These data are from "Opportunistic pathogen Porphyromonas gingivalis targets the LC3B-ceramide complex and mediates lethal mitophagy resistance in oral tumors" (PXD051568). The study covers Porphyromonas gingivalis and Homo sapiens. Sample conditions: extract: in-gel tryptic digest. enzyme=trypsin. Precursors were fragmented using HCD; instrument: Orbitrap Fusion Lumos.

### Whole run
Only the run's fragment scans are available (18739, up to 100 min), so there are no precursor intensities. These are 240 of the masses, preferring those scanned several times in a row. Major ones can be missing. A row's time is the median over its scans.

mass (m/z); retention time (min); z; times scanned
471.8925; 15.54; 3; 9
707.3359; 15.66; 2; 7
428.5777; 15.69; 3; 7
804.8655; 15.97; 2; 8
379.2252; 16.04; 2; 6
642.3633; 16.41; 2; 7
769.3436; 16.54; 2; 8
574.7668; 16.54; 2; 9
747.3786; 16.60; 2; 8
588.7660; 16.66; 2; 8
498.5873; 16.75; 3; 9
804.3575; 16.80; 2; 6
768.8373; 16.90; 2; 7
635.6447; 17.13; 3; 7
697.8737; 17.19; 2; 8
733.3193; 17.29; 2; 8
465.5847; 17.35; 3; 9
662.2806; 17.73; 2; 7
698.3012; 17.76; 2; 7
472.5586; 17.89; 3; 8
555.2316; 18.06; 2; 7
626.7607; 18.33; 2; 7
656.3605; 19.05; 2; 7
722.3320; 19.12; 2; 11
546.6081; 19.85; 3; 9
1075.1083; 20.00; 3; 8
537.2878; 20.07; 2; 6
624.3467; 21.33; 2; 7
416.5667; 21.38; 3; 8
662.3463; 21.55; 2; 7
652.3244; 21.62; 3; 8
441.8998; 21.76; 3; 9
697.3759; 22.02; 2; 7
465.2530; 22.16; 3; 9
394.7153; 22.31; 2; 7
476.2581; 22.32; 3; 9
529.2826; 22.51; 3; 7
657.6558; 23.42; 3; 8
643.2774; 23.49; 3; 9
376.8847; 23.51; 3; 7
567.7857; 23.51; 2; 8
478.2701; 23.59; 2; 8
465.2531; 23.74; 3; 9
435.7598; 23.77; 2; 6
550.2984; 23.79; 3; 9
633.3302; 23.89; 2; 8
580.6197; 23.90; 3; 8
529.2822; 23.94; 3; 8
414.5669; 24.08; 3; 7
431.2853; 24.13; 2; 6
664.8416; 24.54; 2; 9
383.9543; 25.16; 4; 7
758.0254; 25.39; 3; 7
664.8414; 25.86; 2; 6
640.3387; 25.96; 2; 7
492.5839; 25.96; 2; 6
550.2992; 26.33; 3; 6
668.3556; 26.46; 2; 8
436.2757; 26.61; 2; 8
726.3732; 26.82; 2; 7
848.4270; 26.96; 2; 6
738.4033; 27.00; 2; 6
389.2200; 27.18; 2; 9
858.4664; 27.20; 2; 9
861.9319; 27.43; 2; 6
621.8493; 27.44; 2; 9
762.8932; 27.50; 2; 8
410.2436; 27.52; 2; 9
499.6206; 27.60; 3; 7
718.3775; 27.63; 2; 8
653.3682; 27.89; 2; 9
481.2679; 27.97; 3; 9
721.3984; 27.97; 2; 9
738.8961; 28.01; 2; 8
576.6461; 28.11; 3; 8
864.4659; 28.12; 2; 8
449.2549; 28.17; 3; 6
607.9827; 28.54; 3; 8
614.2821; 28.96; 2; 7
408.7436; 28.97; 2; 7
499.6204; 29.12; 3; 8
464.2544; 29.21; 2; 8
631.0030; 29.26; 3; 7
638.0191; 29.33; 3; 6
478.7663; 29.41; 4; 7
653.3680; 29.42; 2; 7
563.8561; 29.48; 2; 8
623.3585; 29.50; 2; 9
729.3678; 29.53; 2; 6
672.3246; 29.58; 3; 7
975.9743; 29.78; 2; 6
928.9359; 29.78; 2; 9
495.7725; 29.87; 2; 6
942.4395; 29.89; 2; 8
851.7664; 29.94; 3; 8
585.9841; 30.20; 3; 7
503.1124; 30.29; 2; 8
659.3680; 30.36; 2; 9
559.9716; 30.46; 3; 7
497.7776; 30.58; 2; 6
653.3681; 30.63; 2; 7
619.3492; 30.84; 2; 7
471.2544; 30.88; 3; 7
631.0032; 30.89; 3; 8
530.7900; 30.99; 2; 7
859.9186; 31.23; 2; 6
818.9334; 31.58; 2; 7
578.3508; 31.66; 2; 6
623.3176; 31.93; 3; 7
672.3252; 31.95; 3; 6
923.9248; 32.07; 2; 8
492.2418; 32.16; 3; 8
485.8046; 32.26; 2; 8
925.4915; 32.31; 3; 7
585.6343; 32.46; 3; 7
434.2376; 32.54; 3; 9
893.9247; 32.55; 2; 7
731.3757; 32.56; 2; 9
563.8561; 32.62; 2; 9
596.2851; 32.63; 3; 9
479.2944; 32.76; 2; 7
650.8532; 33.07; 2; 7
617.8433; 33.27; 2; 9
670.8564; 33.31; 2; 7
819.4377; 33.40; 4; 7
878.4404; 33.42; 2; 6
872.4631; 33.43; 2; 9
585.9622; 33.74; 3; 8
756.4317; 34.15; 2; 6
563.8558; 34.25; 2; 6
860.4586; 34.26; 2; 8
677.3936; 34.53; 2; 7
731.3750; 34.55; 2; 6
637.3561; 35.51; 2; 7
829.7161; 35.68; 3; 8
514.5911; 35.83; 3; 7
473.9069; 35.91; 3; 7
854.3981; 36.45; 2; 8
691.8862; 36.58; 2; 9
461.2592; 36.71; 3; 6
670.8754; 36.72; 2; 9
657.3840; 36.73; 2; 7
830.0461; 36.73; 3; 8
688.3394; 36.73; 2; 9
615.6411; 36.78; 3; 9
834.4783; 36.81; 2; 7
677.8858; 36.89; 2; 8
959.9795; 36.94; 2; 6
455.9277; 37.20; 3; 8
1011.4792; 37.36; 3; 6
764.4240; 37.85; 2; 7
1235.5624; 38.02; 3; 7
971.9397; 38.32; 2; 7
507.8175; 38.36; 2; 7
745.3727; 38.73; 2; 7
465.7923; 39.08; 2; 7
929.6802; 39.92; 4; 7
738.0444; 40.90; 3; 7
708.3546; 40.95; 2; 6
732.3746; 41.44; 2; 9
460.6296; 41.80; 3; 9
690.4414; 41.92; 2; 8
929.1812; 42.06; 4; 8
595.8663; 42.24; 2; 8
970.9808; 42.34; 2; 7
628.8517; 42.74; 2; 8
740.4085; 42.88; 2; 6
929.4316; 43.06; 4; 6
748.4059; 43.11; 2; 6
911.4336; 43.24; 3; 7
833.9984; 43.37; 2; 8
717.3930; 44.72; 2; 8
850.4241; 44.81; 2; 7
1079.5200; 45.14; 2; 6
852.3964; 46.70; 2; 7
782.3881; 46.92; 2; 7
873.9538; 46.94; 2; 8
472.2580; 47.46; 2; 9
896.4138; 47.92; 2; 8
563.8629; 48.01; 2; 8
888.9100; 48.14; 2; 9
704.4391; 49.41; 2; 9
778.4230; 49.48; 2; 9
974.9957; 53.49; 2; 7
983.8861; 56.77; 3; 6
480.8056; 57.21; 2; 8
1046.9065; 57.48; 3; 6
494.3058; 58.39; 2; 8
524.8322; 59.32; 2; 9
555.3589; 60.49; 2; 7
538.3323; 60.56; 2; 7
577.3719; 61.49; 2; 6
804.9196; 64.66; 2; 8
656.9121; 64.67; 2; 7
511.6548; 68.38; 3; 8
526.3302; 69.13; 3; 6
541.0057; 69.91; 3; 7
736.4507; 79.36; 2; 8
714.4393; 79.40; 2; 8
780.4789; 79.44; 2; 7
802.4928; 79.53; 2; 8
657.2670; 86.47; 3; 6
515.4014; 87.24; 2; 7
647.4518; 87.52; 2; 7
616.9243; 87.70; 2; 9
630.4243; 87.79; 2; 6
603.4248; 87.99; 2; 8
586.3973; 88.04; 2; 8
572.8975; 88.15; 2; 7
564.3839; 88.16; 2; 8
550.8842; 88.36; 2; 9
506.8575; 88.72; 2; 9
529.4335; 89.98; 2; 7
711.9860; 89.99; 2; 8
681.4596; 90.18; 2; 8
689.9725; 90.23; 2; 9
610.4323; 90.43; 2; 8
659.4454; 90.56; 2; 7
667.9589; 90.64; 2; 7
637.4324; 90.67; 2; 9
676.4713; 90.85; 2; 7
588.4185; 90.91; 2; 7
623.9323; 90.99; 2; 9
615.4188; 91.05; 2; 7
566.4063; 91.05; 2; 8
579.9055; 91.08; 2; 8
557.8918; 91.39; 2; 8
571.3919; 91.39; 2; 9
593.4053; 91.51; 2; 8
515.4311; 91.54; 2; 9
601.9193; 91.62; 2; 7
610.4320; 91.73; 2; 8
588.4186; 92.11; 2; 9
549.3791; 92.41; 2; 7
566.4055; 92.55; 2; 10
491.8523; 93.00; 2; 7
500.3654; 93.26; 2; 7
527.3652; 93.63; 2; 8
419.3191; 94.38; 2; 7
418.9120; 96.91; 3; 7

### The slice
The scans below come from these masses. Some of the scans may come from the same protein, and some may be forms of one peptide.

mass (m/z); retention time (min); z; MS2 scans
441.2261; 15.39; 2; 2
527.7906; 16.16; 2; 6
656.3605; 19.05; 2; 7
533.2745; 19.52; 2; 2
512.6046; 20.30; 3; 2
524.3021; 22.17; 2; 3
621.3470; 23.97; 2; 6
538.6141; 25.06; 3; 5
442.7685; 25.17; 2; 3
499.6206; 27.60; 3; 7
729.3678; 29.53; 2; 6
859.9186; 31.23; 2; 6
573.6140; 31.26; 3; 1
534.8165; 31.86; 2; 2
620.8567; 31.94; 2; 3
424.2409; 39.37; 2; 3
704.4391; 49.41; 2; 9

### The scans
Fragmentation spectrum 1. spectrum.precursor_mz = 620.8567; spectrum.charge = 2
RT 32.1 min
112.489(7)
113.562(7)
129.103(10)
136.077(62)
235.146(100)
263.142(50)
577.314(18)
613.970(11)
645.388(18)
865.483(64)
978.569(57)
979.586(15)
Identified fragments: {"645.388": "y5", "865.483": "y7", "978.569": "y8", "263.142": "b2", "129.103": "y1-H2O", "235.146": "a2", "136.077": "imm(Y)"}
Proposed peptide: YVLGYK(fo)QTLK - less likely, 35%; or something unlisted - more likely than not, 65%
Source protein: Large ribosomal subunit protein eL30 (RPL30, P62888), if the peptide is right

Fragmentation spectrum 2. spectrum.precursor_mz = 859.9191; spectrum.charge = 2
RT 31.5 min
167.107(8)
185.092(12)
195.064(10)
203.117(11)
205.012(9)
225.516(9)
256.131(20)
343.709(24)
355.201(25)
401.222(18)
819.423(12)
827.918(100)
Identified fragments: {"185.092": "b2", "256.131": "b3", "355.201": "b4"}
Proposed peptide: (ac)-AAAVAM(ox)ETDDAGNRLR - about even, 40%; or something unlisted - about even, 60%
Source protein: Mediator of RNA polymerase II transcription subunit 31 (MED31, Q9Y3C7), if the peptide is right

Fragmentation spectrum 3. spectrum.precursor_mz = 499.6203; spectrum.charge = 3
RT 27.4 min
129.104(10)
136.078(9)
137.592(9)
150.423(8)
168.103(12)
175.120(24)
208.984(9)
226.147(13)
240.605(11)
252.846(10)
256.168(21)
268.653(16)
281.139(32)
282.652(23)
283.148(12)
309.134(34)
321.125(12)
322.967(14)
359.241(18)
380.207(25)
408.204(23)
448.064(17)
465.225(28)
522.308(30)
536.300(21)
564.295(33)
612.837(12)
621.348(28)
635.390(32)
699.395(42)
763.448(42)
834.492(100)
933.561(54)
Identified fragments: {"175.120": "y1", "359.241": "y3", "522.308": "y4", "635.390": "y5", "763.448": "y6", "834.492": "y7", "933.561": "y8", "621.348": "y12^2", "699.395": "y13^2", "256.168": "b2", "564.295": "b6", "282.652": "b6^2", "612.837": "y12-NH3^2", "536.300": "a6", "309.134": "int. GGGH", "136.078": "imm(Y)"}
Proposed peptide: VK(fo)GGGHVAQIYAIR - highly likely, 90%
Source protein: Small ribosomal subunit protein uS9 (RPS16, P62249)

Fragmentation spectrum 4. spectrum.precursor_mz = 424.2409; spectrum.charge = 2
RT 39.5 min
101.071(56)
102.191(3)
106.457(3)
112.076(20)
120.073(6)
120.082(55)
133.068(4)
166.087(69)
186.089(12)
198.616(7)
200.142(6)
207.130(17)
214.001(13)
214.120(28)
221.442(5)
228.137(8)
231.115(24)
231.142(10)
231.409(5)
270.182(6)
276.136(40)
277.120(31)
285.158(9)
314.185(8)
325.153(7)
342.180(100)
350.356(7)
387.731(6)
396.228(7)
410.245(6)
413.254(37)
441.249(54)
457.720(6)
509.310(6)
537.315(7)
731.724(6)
Identified fragments: {"166.087": "y1", "214.120": "b2", "342.180": "b3", "441.249": "b4", "276.136": "y2-H2O", "277.120": "y2-NH3", "325.153": "b3-NH3", "314.185": "a3", "186.089": "int. GQ", "285.158": "int. GQV", "101.071": "imm(Q)", "120.082": "imm(F)"}
Proposed peptide: K(fo)GQVIQF - more likely than not, 80%; or (fo)-KGQVIQF - less likely, 10%
Too few site-determining ions to place the modification firmly.
Source protein: Large ribosomal subunit protein eL42 (RPL36A, P83881) (or a close relative)

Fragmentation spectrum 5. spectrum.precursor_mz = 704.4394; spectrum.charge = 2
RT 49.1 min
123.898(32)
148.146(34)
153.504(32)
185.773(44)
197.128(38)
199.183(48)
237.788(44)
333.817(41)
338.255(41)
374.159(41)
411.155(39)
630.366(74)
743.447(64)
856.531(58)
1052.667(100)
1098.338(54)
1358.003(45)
Identified fragments: {"630.366": "y5", "743.447": "y6", "856.531": "y7", "1052.667": "y9", "199.183": "a2", "197.128": "int. PV"}
Proposed peptide: LLEPVLLLGK(fo)ER - about even, 40%; or something unlisted - about even, 60%
Source protein: Small ribosomal subunit protein uS9 (RPS16, P62249), if the peptide is right

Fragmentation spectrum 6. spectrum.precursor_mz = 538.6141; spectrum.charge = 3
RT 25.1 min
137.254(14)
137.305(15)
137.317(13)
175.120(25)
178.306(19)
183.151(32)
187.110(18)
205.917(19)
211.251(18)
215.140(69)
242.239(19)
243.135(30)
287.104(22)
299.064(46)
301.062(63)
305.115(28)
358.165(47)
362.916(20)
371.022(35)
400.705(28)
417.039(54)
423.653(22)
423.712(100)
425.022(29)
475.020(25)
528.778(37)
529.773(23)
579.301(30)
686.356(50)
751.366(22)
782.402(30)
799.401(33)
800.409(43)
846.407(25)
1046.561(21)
Identified fragments: {"175.120": "y1", "846.407": "y7", "423.712": "y7^2", "528.778": "y9^2", "579.301": "y10^2", "686.356": "y12^2", "243.135": "b2", "358.165": "b3", "215.140": "a2"}
Proposed peptide: IEDVTPIPS(fo)DSTRR - less likely, 15%; or IEDVTPIPSDS(fo)TRR - less likely, 15%; or something unlisted - more likely than not, 70%
Too few site-determining ions to place the modification firmly.
Source protein: Small ribosomal subunit protein uS11 (RPS14, P62263), if the peptide is right

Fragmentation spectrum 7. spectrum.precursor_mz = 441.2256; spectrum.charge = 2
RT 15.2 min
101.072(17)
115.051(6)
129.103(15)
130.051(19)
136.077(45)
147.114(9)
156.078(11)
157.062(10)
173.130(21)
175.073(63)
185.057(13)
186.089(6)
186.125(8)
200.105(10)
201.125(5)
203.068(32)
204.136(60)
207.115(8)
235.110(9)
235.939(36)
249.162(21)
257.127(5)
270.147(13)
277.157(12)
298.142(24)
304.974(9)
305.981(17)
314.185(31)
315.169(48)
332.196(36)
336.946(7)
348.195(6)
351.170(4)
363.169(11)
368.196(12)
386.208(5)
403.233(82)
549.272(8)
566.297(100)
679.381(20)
Identified fragments: {"147.114": "y1", "204.136": "y2", "332.196": "y3", "403.233": "y4", "566.297": "y5", "679.381": "y6", "203.068": "b2", "129.103": "y1-H2O", "186.125": "y2-H2O", "314.185": "y3-H2O", "315.169": "y3-NH3", "386.208": "y4-NH3", "549.272": "y5-NH3", "185.057": "b2-H2O", "298.142": "b3-H2O", "175.073": "a2", "173.130": "int. SL-CO", "186.089": "int. QG", "200.105": "int. AQ", "201.125": "int. SL", "207.115": "int. YA-CO", "235.110": "int. YA", "249.162": "int. LY-CO", "257.127": "int. AQG", "277.157": "int. LY", "348.195": "int. LYA", "363.169": "int. YAQ", "101.072": "imm(Q)", "136.077": "imm(Y)"}
Proposed peptide: DSLYAQGK - almost certain, 99%
Source protein: Large ribosomal subunit protein eL42 (RPL36A, P83881)

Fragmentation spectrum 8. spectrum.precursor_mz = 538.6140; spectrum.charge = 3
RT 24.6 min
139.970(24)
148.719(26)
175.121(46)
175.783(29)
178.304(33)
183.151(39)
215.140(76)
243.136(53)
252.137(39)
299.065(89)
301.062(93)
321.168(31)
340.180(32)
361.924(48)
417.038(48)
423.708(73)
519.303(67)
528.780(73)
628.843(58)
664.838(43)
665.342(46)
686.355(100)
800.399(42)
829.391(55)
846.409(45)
Identified fragments: {"175.121": "y1", "519.303": "y4", "846.409": "y7", "423.708": "y7^2", "528.780": "y9^2", "628.843": "y11^2", "686.355": "y12^2", "243.136": "b2", "829.391": "y7-NH3", "215.140": "a2"}
Proposed peptide: IEDVTPIPS(fo)DSTRR - less likely, 30%; or IEDVTPIPSDS(fo)TRR - less likely, 5%; or something unlisted - more likely than not, 65%
Too few site-determining ions to place the modification firmly.
Source protein: Small ribosomal subunit protein uS11 (RPS14, P62263), if the peptide is right

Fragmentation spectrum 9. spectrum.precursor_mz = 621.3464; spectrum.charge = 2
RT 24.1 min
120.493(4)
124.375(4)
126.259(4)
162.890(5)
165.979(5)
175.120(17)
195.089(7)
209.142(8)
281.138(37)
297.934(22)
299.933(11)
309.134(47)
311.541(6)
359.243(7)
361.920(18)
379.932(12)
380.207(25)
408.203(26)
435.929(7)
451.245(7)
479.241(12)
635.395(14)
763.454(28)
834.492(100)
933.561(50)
Against scan 3, this peptide measures about 255.16 Da lighter. Shared peaks include that scan's y1, y3, y5, y6, y7 and y8. Shifted by that mass: that scan's b6 to 309.134 (b4 here).
Identified fragments: {"175.120": "y1", "359.243": "y3", "635.395": "y5", "763.454": "y6", "834.492": "y7", "933.561": "y8", "309.134": "b4", "408.203": "b5", "479.241": "b6", "281.138": "a4", "380.207": "a5", "451.245": "a6", "195.089": "int. GH"}
Proposed peptide: GGGHVAQIYAIR - almost certain, 99%
Source protein: Small ribosomal subunit protein uS9 (RPS16, P62249)

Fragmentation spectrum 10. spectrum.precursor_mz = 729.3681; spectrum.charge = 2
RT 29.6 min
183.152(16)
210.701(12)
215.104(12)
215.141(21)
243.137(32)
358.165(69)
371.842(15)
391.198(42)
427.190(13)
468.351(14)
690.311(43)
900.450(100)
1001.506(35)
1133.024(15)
Identified fragments: {"391.198": "y3", "690.311": "y6", "900.450": "y8", "1001.506": "y9", "243.137": "b2", "358.165": "b3", "215.141": "a2", "215.104": "int. DV"}
Proposed peptide: IEDVTPIPSDS(fo)TR - more likely than not, 70%; or IEDVTPIPSDST(fo)R - less likely, 15%; or something unlisted - less likely, 15%
Too few site-determining ions to place the modification firmly.
Source protein: Small ribosomal subunit protein uS11 (RPS14, P62263)

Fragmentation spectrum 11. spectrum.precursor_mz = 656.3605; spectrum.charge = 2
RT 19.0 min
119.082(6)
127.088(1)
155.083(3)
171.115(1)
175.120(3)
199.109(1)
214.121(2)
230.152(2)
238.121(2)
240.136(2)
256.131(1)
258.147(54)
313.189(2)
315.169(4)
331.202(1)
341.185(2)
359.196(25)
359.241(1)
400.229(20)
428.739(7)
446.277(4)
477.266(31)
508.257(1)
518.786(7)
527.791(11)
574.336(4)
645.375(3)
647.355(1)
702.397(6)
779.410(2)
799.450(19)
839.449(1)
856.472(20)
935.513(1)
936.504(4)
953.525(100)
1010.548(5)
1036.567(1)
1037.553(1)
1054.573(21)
Identified fragments: {"175.120": "y1", "359.241": "y3", "446.277": "y4", "574.336": "y5", "645.375": "y6", "702.397": "y7", "799.450": "y8", "400.229": "y8^2", "856.472": "y9", "428.739": "y9^2", "953.525": "y10", "477.266": "y10^2", "1054.573": "y11", "527.791": "y11^2", "258.147": "b2", "359.196": "b3", "839.449": "y9-NH3", "935.513": "y10-H2O", "936.504": "y10-NH3", "1036.567": "y11-H2O", "1037.553": "y11-NH3", "518.786": "y11-H2O^2", "240.136": "b2-H2O", "341.185": "b3-H2O", "230.152": "a2", "331.202": "a3", "647.355": "precursor-H2O^2", "127.088": "int. PG-CO", "155.083": "int. PG", "171.115": "int. TP-CO", "199.109": "int. TP", "238.121": "int. TPG-H2O", "256.131": "int. TPG", "508.257": "int. PGPGAQ"}
Proposed peptide: TK(fo)TPGPGAQSALR - highly likely, 90%
Source protein: Small ribosomal subunit protein uS11 (RPS14, P62263)

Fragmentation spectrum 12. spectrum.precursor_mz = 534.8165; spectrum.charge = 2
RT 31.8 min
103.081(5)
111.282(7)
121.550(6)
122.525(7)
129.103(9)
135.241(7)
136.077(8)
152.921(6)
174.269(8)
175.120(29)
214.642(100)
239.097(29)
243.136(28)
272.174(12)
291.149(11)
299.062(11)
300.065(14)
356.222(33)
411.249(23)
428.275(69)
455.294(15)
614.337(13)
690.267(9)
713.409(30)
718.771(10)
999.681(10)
Identified fragments: {"175.120": "y1", "428.275": "y3", "614.337": "y5", "713.409": "y6", "243.136": "b2", "356.222": "b3", "455.294": "b4", "411.249": "y3-NH3"}
Proposed peptide: (fo)-TLLVADPRR - more likely than not, 80%; or T(fo)LLVADPRR - less likely, 5%
Too few site-determining ions to place the modification firmly.
Source protein: Small ribosomal subunit protein uS9 (RPS16, P62249)

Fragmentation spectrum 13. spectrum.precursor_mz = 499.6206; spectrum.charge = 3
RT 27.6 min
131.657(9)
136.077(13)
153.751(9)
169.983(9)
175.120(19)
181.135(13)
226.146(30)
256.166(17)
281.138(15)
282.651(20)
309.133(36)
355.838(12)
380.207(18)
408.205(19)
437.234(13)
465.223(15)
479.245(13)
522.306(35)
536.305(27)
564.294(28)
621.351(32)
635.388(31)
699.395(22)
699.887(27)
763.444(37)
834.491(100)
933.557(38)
Same precursor as scan 3 and at about the same time. Recurring here: that scan's y1, y4, y5, y6, y7, y8, y12^2 and y13^2.
Identified fragments: {"175.120": "y1", "522.306": "y4", "635.388": "y5", "763.444": "y6", "834.491": "y7", "933.557": "y8", "621.351": "y12^2", "699.395": "y13^2", "256.166": "b2", "564.294": "b6", "282.651": "b6^2", "309.133": "int. GGGH", "136.077": "imm(Y)"}
Proposed peptide: VK(fo)GGGHVAQIYAIR - highly likely, 85%; or something unlisted - less likely, 15%
Source protein: Small ribosomal subunit protein uS9 (RPS16, P62249)

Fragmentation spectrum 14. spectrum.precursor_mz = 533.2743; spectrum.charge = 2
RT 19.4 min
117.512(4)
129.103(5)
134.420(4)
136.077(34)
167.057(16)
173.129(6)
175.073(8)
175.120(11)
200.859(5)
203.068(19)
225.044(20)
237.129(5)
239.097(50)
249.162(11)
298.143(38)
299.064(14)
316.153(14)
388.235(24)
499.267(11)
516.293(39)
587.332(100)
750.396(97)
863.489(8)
Relative to scan 7, the neutral mass is about 184.10 Da heavier. Shared peaks include scan 7's b2. Shifted by that mass: that scan's y2 to 388.235 (y3 here), y3 to 516.293 (y4 here), y4 to 587.332 (y5 here), y5 to 750.396 (y6 here), y6 to 863.489 (y7 here).
Identified fragments: {"175.120": "y1", "388.235": "y3", "516.293": "y4", "587.332": "y5", "750.396": "y6", "863.489": "y7", "203.068": "b2", "316.153": "b3", "499.267": "y4-NH3", "298.143": "b3-H2O", "175.073": "a2", "136.077": "imm(Y)"}
Proposed peptide: DSLYAQGK(fo)R - highly likely, 90%
Source protein: Large ribosomal subunit protein eL42 (RPL36A, P83881)

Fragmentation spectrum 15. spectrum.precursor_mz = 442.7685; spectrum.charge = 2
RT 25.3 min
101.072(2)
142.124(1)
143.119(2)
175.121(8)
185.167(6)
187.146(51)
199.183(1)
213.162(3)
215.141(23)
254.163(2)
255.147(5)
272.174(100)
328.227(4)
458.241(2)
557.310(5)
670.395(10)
Identified fragments: {"175.121": "y1", "272.174": "y2", "458.241": "y4", "557.310": "y5", "670.395": "y6", "215.141": "b2", "328.227": "b3", "254.163": "y2-H2O", "255.147": "y2-NH3", "187.146": "a2", "185.167": "int. LV-CO", "213.162": "int. LV"}
Proposed peptide: TLLVADPR - almost certain, 99%
Source protein: Small ribosomal subunit protein uS9 (RPS16, P62249)

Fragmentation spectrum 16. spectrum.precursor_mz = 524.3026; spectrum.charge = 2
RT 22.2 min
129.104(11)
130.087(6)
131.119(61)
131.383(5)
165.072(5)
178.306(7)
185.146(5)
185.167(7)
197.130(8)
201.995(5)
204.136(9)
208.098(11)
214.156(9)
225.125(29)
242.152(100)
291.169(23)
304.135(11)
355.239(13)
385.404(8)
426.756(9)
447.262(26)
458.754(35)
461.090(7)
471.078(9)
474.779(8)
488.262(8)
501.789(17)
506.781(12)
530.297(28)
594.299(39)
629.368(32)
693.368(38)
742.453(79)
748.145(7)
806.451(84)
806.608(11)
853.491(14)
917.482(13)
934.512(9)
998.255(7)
Identified fragments: {"204.136": "y2", "291.169": "y3", "447.262": "y4", "594.299": "y5", "693.368": "y6", "806.451": "y7", "934.512": "y8", "242.152": "b2", "355.239": "b3", "129.104": "y1-H2O", "130.087": "y1-NH3", "530.297": "y5-CH4SO", "629.368": "y6-CH4SO", "742.453": "y7-CH4SO", "917.482": "y8-NH3", "458.754": "y8-H2O^2", "225.125": "b2-NH3", "214.156": "a2", "304.135": "int. M(ox)K(fo)", "488.262": "int. QLVM(ox)"}
Proposed peptide: LQLVM(ox)K(fo)SGK - highly likely, 90%
Source protein: Large ribosomal subunit protein eL30 (RPL30, P62888)

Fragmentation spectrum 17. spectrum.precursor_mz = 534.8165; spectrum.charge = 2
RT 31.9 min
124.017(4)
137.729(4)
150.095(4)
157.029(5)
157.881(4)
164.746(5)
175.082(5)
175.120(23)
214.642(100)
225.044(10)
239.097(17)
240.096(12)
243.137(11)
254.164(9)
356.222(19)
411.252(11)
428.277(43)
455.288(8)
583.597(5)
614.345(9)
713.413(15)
Identified fragments: {"175.120": "y1", "428.277": "y3", "614.345": "y5", "713.413": "y6", "243.137": "b2", "356.222": "b3", "455.288": "b4", "411.252": "y3-NH3", "254.164": "int. PR"}
Proposed peptide: (fo)-TLLVADPRR - highly likely, 85%; or something unlisted - less likely, 15%
Source protein: Small ribosomal subunit protein uS9 (RPS16, P62249)

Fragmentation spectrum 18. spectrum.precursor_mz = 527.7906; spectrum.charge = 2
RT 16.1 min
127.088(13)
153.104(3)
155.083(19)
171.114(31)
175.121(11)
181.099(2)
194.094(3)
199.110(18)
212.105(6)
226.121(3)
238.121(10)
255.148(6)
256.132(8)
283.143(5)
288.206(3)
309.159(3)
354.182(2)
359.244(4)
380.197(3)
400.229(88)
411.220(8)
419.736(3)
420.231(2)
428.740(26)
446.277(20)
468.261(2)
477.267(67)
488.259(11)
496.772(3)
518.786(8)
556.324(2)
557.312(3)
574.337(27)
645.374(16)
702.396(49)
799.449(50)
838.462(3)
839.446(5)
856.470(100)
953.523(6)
Compared with scan 11, the neutral mass is about 257.14 Da lighter. Recurring here: scan 11's y6, y7, y8, y8^2, y9, y9^2, y10 and y10^2.
Identified fragments: {"175.121": "y1", "288.206": "y2", "359.244": "y3", "446.277": "y4", "574.337": "y5", "645.374": "y6", "702.396": "y7", "799.449": "y8", "400.229": "y8^2", "856.470": "y9", "428.740": "y9^2", "953.523": "y10", "477.267": "y10^2", "199.110": "b2", "256.132": "b3", "556.324": "y5-H2O", "557.312": "y5-NH3", "838.462": "y9-H2O", "839.446": "y9-NH3", "419.736": "y9-H2O^2", "420.231": "y9-NH3^2", "468.261": "y10-H2O^2", "181.099": "b2-H2O", "238.121": "b3-H2O", "171.114": "a2", "518.786": "precursor-H2O^2", "127.088": "int. PG-CO", "155.083": "int. PG", "212.105": "int. GPG", "226.121": "int. PGA", "283.143": "int. GPGA", "309.159": "int. PGPG", "354.182": "int. PGAQ", "380.197": "int. PGPGA"}
Proposed peptide: TPGPGAQSALR - almost certain, 99%
Source protein: Small ribosomal subunit protein uS11 (RPS14, P62263)

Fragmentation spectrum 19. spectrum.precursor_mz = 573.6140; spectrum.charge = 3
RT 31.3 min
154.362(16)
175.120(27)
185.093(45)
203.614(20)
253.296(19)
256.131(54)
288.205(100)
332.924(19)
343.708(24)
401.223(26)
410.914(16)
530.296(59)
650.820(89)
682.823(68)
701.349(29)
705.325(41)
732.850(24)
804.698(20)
Identified fragments: {"175.120": "y1", "288.205": "y2", "343.708": "y6^2", "401.223": "y7^2", "682.823": "y12^2", "185.093": "b2", "256.131": "b3", "650.820": "y12-CH4SO^2"}
Proposed peptide: (ac)-AAAVAM(ox)ETDDAGNRLR - highly likely, 90%
Source protein: Mediator of RNA polymerase II transcription subunit 31 (MED31, Q9Y3C7)

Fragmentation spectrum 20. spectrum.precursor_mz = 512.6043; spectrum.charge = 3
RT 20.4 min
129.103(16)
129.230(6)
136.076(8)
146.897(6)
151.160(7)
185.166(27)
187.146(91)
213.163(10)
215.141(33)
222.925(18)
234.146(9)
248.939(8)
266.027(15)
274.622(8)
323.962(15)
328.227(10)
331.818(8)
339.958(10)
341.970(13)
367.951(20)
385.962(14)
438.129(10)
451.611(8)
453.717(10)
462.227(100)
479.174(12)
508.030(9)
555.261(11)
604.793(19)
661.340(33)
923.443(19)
Identified fragments: {"234.146": "y2", "923.443": "y7", "462.227": "y7^2", "555.261": "y9^2", "604.793": "y10^2", "661.340": "y11^2", "215.141": "b2", "328.227": "b3", "129.103": "y1-H2O", "453.717": "y7-NH3^2", "187.146": "a2", "185.166": "int. LV-CO", "213.163": "int. LV"}
Proposed peptide: TLLVADPRRC(triox)ESK - less likely, 35%; or something unlisted - more likely than not, 65%
Source protein: Small ribosomal subunit protein uS9 (RPS16, P62249), if the peptide is right

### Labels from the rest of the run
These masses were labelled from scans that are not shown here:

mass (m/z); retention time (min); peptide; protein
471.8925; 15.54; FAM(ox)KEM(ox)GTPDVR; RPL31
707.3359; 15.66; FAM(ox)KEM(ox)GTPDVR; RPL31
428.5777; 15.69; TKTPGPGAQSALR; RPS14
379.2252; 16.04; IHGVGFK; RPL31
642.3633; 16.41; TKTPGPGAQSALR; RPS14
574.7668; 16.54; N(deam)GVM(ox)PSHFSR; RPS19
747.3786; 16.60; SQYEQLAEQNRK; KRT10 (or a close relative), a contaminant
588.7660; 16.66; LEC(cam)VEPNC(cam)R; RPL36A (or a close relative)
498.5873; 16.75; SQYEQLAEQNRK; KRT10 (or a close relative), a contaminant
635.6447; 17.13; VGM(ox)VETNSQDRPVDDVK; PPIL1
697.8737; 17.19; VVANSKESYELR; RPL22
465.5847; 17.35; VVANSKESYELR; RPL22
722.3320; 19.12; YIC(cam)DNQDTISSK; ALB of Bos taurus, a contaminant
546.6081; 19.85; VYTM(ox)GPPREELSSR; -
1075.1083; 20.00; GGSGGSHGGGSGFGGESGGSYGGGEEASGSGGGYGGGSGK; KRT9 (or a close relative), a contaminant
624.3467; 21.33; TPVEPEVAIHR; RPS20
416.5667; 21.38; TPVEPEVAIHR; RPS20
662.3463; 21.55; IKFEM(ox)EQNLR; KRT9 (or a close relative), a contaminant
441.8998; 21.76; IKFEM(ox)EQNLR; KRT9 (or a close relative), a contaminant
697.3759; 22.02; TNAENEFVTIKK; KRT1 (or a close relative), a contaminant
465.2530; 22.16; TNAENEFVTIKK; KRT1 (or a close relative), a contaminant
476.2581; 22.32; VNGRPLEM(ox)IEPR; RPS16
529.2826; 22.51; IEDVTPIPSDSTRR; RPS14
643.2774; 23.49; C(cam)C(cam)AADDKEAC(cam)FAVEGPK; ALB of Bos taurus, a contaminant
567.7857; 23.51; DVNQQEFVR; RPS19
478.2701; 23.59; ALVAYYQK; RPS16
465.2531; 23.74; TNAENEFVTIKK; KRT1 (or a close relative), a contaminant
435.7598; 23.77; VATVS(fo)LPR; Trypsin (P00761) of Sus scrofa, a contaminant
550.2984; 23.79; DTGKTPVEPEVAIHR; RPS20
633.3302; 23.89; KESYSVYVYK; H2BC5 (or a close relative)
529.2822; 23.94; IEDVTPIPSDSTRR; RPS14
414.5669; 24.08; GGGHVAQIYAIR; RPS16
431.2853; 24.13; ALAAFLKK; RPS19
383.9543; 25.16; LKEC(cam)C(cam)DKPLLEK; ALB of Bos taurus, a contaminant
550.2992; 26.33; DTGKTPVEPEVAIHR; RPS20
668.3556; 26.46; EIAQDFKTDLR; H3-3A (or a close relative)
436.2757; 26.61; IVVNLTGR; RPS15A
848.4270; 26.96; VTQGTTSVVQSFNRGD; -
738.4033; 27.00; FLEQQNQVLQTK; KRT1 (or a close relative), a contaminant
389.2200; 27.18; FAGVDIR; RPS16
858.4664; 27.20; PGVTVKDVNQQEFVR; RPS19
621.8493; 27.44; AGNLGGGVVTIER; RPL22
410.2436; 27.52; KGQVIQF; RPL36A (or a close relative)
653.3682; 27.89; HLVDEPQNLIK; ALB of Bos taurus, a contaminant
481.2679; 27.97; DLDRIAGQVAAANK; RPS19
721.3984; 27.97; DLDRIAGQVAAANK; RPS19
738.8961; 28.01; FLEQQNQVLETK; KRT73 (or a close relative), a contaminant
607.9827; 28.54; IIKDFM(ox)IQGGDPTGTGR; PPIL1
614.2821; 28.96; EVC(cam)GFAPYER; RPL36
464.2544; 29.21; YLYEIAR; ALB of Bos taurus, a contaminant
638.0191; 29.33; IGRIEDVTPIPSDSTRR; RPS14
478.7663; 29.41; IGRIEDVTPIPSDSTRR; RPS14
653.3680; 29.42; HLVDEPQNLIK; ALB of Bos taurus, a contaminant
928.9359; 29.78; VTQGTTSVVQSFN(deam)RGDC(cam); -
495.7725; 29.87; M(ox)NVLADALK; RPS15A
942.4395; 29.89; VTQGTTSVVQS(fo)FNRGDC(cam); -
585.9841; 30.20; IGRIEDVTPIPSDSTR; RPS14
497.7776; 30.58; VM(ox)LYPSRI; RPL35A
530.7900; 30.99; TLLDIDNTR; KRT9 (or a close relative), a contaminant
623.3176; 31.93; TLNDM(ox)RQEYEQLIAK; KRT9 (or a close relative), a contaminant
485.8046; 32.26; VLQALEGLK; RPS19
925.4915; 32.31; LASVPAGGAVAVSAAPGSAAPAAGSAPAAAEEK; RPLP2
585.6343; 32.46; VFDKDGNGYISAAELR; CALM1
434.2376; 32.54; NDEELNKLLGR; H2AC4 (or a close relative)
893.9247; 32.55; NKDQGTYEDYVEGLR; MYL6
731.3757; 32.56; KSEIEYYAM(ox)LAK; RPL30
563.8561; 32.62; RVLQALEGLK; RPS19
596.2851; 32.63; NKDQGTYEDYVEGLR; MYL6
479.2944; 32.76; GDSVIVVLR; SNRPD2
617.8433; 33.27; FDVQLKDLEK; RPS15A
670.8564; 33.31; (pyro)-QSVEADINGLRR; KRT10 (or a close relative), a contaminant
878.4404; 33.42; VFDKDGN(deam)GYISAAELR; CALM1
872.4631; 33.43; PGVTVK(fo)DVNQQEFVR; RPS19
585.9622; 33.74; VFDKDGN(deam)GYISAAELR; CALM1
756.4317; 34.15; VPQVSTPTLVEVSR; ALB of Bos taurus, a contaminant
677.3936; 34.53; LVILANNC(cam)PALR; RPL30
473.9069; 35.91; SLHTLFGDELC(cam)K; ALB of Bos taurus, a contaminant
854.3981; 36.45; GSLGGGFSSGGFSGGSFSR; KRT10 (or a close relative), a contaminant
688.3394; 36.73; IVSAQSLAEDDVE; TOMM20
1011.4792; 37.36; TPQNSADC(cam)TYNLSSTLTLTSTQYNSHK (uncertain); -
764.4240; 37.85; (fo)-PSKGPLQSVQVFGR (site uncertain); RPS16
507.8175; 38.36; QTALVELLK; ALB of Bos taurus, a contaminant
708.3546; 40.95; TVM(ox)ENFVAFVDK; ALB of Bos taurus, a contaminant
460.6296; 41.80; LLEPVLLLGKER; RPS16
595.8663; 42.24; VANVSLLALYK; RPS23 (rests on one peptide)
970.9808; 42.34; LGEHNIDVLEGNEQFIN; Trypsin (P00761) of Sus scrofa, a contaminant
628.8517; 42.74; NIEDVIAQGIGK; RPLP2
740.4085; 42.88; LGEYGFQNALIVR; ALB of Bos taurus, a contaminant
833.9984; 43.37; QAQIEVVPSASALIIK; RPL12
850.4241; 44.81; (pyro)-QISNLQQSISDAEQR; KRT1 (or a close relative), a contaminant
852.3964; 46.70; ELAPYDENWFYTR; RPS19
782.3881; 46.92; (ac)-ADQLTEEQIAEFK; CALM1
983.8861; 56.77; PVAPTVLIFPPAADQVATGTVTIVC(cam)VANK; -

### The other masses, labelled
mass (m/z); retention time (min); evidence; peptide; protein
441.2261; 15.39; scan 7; DSLYAQGK; RPL36A
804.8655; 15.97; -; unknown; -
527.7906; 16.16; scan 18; TPGPGAQSALR; RPS14
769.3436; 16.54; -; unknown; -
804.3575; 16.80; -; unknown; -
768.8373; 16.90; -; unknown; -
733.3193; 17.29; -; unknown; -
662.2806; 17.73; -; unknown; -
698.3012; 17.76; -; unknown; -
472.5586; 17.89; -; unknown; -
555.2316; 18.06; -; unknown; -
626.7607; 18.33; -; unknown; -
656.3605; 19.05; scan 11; TK(fo)TPGPGAQSALR; RPS14
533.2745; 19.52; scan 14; DSLYAQGK(fo)R; RPL36A
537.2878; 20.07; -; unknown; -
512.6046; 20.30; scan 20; TLLVADPRRC(triox)ESK (only a guess); RPS16, if the peptide is right
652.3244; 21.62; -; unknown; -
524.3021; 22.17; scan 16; LQLVM(ox)K(fo)SGK; RPL30
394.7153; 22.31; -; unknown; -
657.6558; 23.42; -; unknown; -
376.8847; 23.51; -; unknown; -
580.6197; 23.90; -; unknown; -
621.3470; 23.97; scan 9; GGGHVAQIYAIR; RPS16
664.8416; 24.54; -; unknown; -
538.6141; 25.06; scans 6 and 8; IEDVTPIPS(fo)DSTRR (only a guess); RPS14, if the peptide is right
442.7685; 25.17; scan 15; TLLVADPR; RPS16
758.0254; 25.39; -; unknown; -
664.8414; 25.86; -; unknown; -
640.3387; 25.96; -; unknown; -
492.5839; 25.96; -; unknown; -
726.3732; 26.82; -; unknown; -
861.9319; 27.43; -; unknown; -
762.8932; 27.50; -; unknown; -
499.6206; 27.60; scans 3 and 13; VK(fo)GGGHVAQIYAIR; RPS16
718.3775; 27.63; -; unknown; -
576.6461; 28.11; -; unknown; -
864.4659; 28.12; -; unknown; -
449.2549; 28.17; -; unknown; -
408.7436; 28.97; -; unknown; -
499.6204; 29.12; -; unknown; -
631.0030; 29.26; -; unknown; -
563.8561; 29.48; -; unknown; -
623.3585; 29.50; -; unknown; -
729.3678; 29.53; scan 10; IEDVTPIPSDS(fo)TR (site uncertain); RPS14
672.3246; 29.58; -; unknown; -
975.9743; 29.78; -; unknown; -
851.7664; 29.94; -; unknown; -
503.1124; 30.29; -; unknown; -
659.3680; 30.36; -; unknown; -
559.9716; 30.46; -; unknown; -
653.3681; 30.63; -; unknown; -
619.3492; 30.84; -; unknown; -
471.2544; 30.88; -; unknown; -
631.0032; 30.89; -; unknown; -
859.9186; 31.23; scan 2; (ac)-AAAVAM(ox)ETDDAGNRLR (only a guess); MED31, if the peptide is right
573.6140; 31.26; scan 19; (ac)-AAAVAM(ox)ETDDAGNRLR; MED31
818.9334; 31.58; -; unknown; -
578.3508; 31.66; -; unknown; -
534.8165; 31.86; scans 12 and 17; (fo)-TLLVADPRR; RPS16
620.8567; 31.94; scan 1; YVLGYK(fo)QTLK (only a guess); RPL30, if the peptide is right
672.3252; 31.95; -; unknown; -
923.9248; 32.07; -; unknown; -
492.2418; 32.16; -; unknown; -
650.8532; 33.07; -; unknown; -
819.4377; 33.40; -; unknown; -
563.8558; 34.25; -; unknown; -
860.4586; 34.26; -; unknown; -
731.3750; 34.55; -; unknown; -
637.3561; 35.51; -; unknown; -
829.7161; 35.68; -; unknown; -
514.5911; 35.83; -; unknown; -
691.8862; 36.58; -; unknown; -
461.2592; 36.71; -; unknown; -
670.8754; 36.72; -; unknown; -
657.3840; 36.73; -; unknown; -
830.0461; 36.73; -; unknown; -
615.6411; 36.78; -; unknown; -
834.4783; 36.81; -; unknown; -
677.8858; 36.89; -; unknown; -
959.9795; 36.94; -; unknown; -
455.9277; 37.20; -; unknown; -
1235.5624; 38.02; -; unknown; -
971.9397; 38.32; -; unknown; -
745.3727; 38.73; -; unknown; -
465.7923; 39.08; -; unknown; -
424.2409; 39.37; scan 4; K(fo)GQVIQF (site uncertain); RPL36A (or a close relative)
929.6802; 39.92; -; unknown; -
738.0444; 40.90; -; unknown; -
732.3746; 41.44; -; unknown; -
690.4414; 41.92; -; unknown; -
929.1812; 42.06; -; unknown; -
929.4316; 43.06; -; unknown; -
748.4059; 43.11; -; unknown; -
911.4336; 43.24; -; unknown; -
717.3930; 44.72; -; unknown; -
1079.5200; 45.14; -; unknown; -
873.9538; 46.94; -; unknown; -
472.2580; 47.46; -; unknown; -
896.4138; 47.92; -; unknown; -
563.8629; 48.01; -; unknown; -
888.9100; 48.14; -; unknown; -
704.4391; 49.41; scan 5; LLEPVLLLGK(fo)ER (only a guess); RPS16, if the peptide is right
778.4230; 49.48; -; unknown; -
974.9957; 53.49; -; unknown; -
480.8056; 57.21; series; probably a PEG-type polymer or detergent, in a series with steps of C2H4O; -
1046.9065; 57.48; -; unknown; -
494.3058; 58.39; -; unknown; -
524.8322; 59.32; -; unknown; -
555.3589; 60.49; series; probably a PEG-type polymer or detergent, in a series with steps of C2H4O; -
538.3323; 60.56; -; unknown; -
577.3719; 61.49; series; probably a PEG-type polymer or detergent, in a series with steps of C2H4O; -
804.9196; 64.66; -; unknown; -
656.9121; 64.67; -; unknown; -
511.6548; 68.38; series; probably a PEG-type polymer or detergent, in a series with steps of C2H4O; -
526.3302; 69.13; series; probably a PEG-type polymer or detergent, in a series with steps of C2H4O; -
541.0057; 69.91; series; probably a PEG-type polymer or detergent, in a series with steps of C2H4O; -
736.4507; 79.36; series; probably a PEG-type polymer or detergent, in a series with steps of C2H4O; -
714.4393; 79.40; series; probably a PEG-type polymer or detergent, in a series with steps of C2H4O; -
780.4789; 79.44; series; probably a PEG-type polymer or detergent, in a series with steps of C2H4O; -
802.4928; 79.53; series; probably a PEG-type polymer or detergent, in a series with steps of C2H4O; -
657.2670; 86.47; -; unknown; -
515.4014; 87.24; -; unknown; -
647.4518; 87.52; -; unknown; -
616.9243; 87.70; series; probably a PEG-type polymer or detergent, in a series with steps of C2H4O; -
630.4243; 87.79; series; probably a PEG-type polymer or detergent, in a series with steps of C2H4O; -
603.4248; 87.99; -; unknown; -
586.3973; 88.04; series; probably a PEG-type polymer or detergent, in a series with steps of C2H4O; -
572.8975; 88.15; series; probably a PEG-type polymer or detergent, in a series with steps of C2H4O; -
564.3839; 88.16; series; probably a PEG-type polymer or detergent, in a series with steps of C2H4O; -
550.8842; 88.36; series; probably a PEG-type polymer or detergent, in a series with steps of C2H4O; -
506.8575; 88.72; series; probably a PEG-type polymer or detergent, in a series with steps of C2H4O; -
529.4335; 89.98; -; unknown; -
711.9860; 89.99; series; probably a PEG-type polymer or detergent, in a series with steps of C2H4O; -
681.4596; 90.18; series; probably a PEG-type polymer or detergent, in a series with steps of C2H4O; -
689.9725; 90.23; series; probably a PEG-type polymer or detergent, in a series with steps of C2H4O; -
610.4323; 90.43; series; probably a PEG-type polymer or detergent, in a series with steps of C2H4O; -
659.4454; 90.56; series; probably a PEG-type polymer or detergent, in a series with steps of C2H4O; -
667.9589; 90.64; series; probably a PEG-type polymer or detergent, in a series with steps of C2H4O; -
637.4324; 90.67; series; probably a PEG-type polymer or detergent, in a series with steps of C2H4O; -
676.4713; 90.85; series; probably a PEG-type polymer or detergent, in a series with steps of C2H4O; -
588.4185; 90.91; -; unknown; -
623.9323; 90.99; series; probably a PEG-type polymer or detergent, in a series with steps of C2H4O; -
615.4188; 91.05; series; probably a PEG-type polymer or detergent, in a series with steps of C2H4O; -
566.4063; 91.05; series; probably a PEG-type polymer or detergent, in a series with steps of C2H4O; -
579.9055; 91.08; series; probably a PEG-type polymer or detergent, in a series with steps of C2H4O; -
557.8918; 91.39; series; probably a PEG-type polymer or detergent, in a series with steps of C2H4O; -
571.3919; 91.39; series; probably a PEG-type polymer or detergent, in a series with steps of C2H4O; -
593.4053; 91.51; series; probably a PEG-type polymer or detergent, in a series with steps of C2H4O; -
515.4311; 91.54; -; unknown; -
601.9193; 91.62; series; probably a PEG-type polymer or detergent, in a series with steps of C2H4O; -
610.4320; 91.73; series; probably a PEG-type polymer or detergent, in a series with steps of C2H4O; -
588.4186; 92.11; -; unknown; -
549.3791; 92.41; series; probably a PEG-type polymer or detergent, in a series with steps of C2H4O; -
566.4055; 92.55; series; probably a PEG-type polymer or detergent, in a series with steps of C2H4O; -
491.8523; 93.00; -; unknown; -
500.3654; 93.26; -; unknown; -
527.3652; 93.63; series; probably a PEG-type polymer or detergent, in a series with steps of C2H4O; -
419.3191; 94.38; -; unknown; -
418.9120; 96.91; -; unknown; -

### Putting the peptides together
- Scans 3, 9, 12, 13, 15 and 17: 4 peptides of Small ribosomal subunit protein uS9 (RPS16, P62249). These scans cover residues 72-85 and 118-126 of its 146 residues. Scans 5 and 20 may belong here too.
- Scans 4, 7 and 14: 3 peptides of Large ribosomal subunit protein eL42 (RPL36A, P83881). These scans cover residues 31-39 and 100-106 of its 106 residues. 1 of the peptides could also come from a close relative.
- Scans 10, 11 and 18: 3 peptides of Small ribosomal subunit protein uS11 (RPS14, P62263). These scans cover residues 105-117 and 129-141 of its 151 residues. Scans 6 and 8 may belong here too.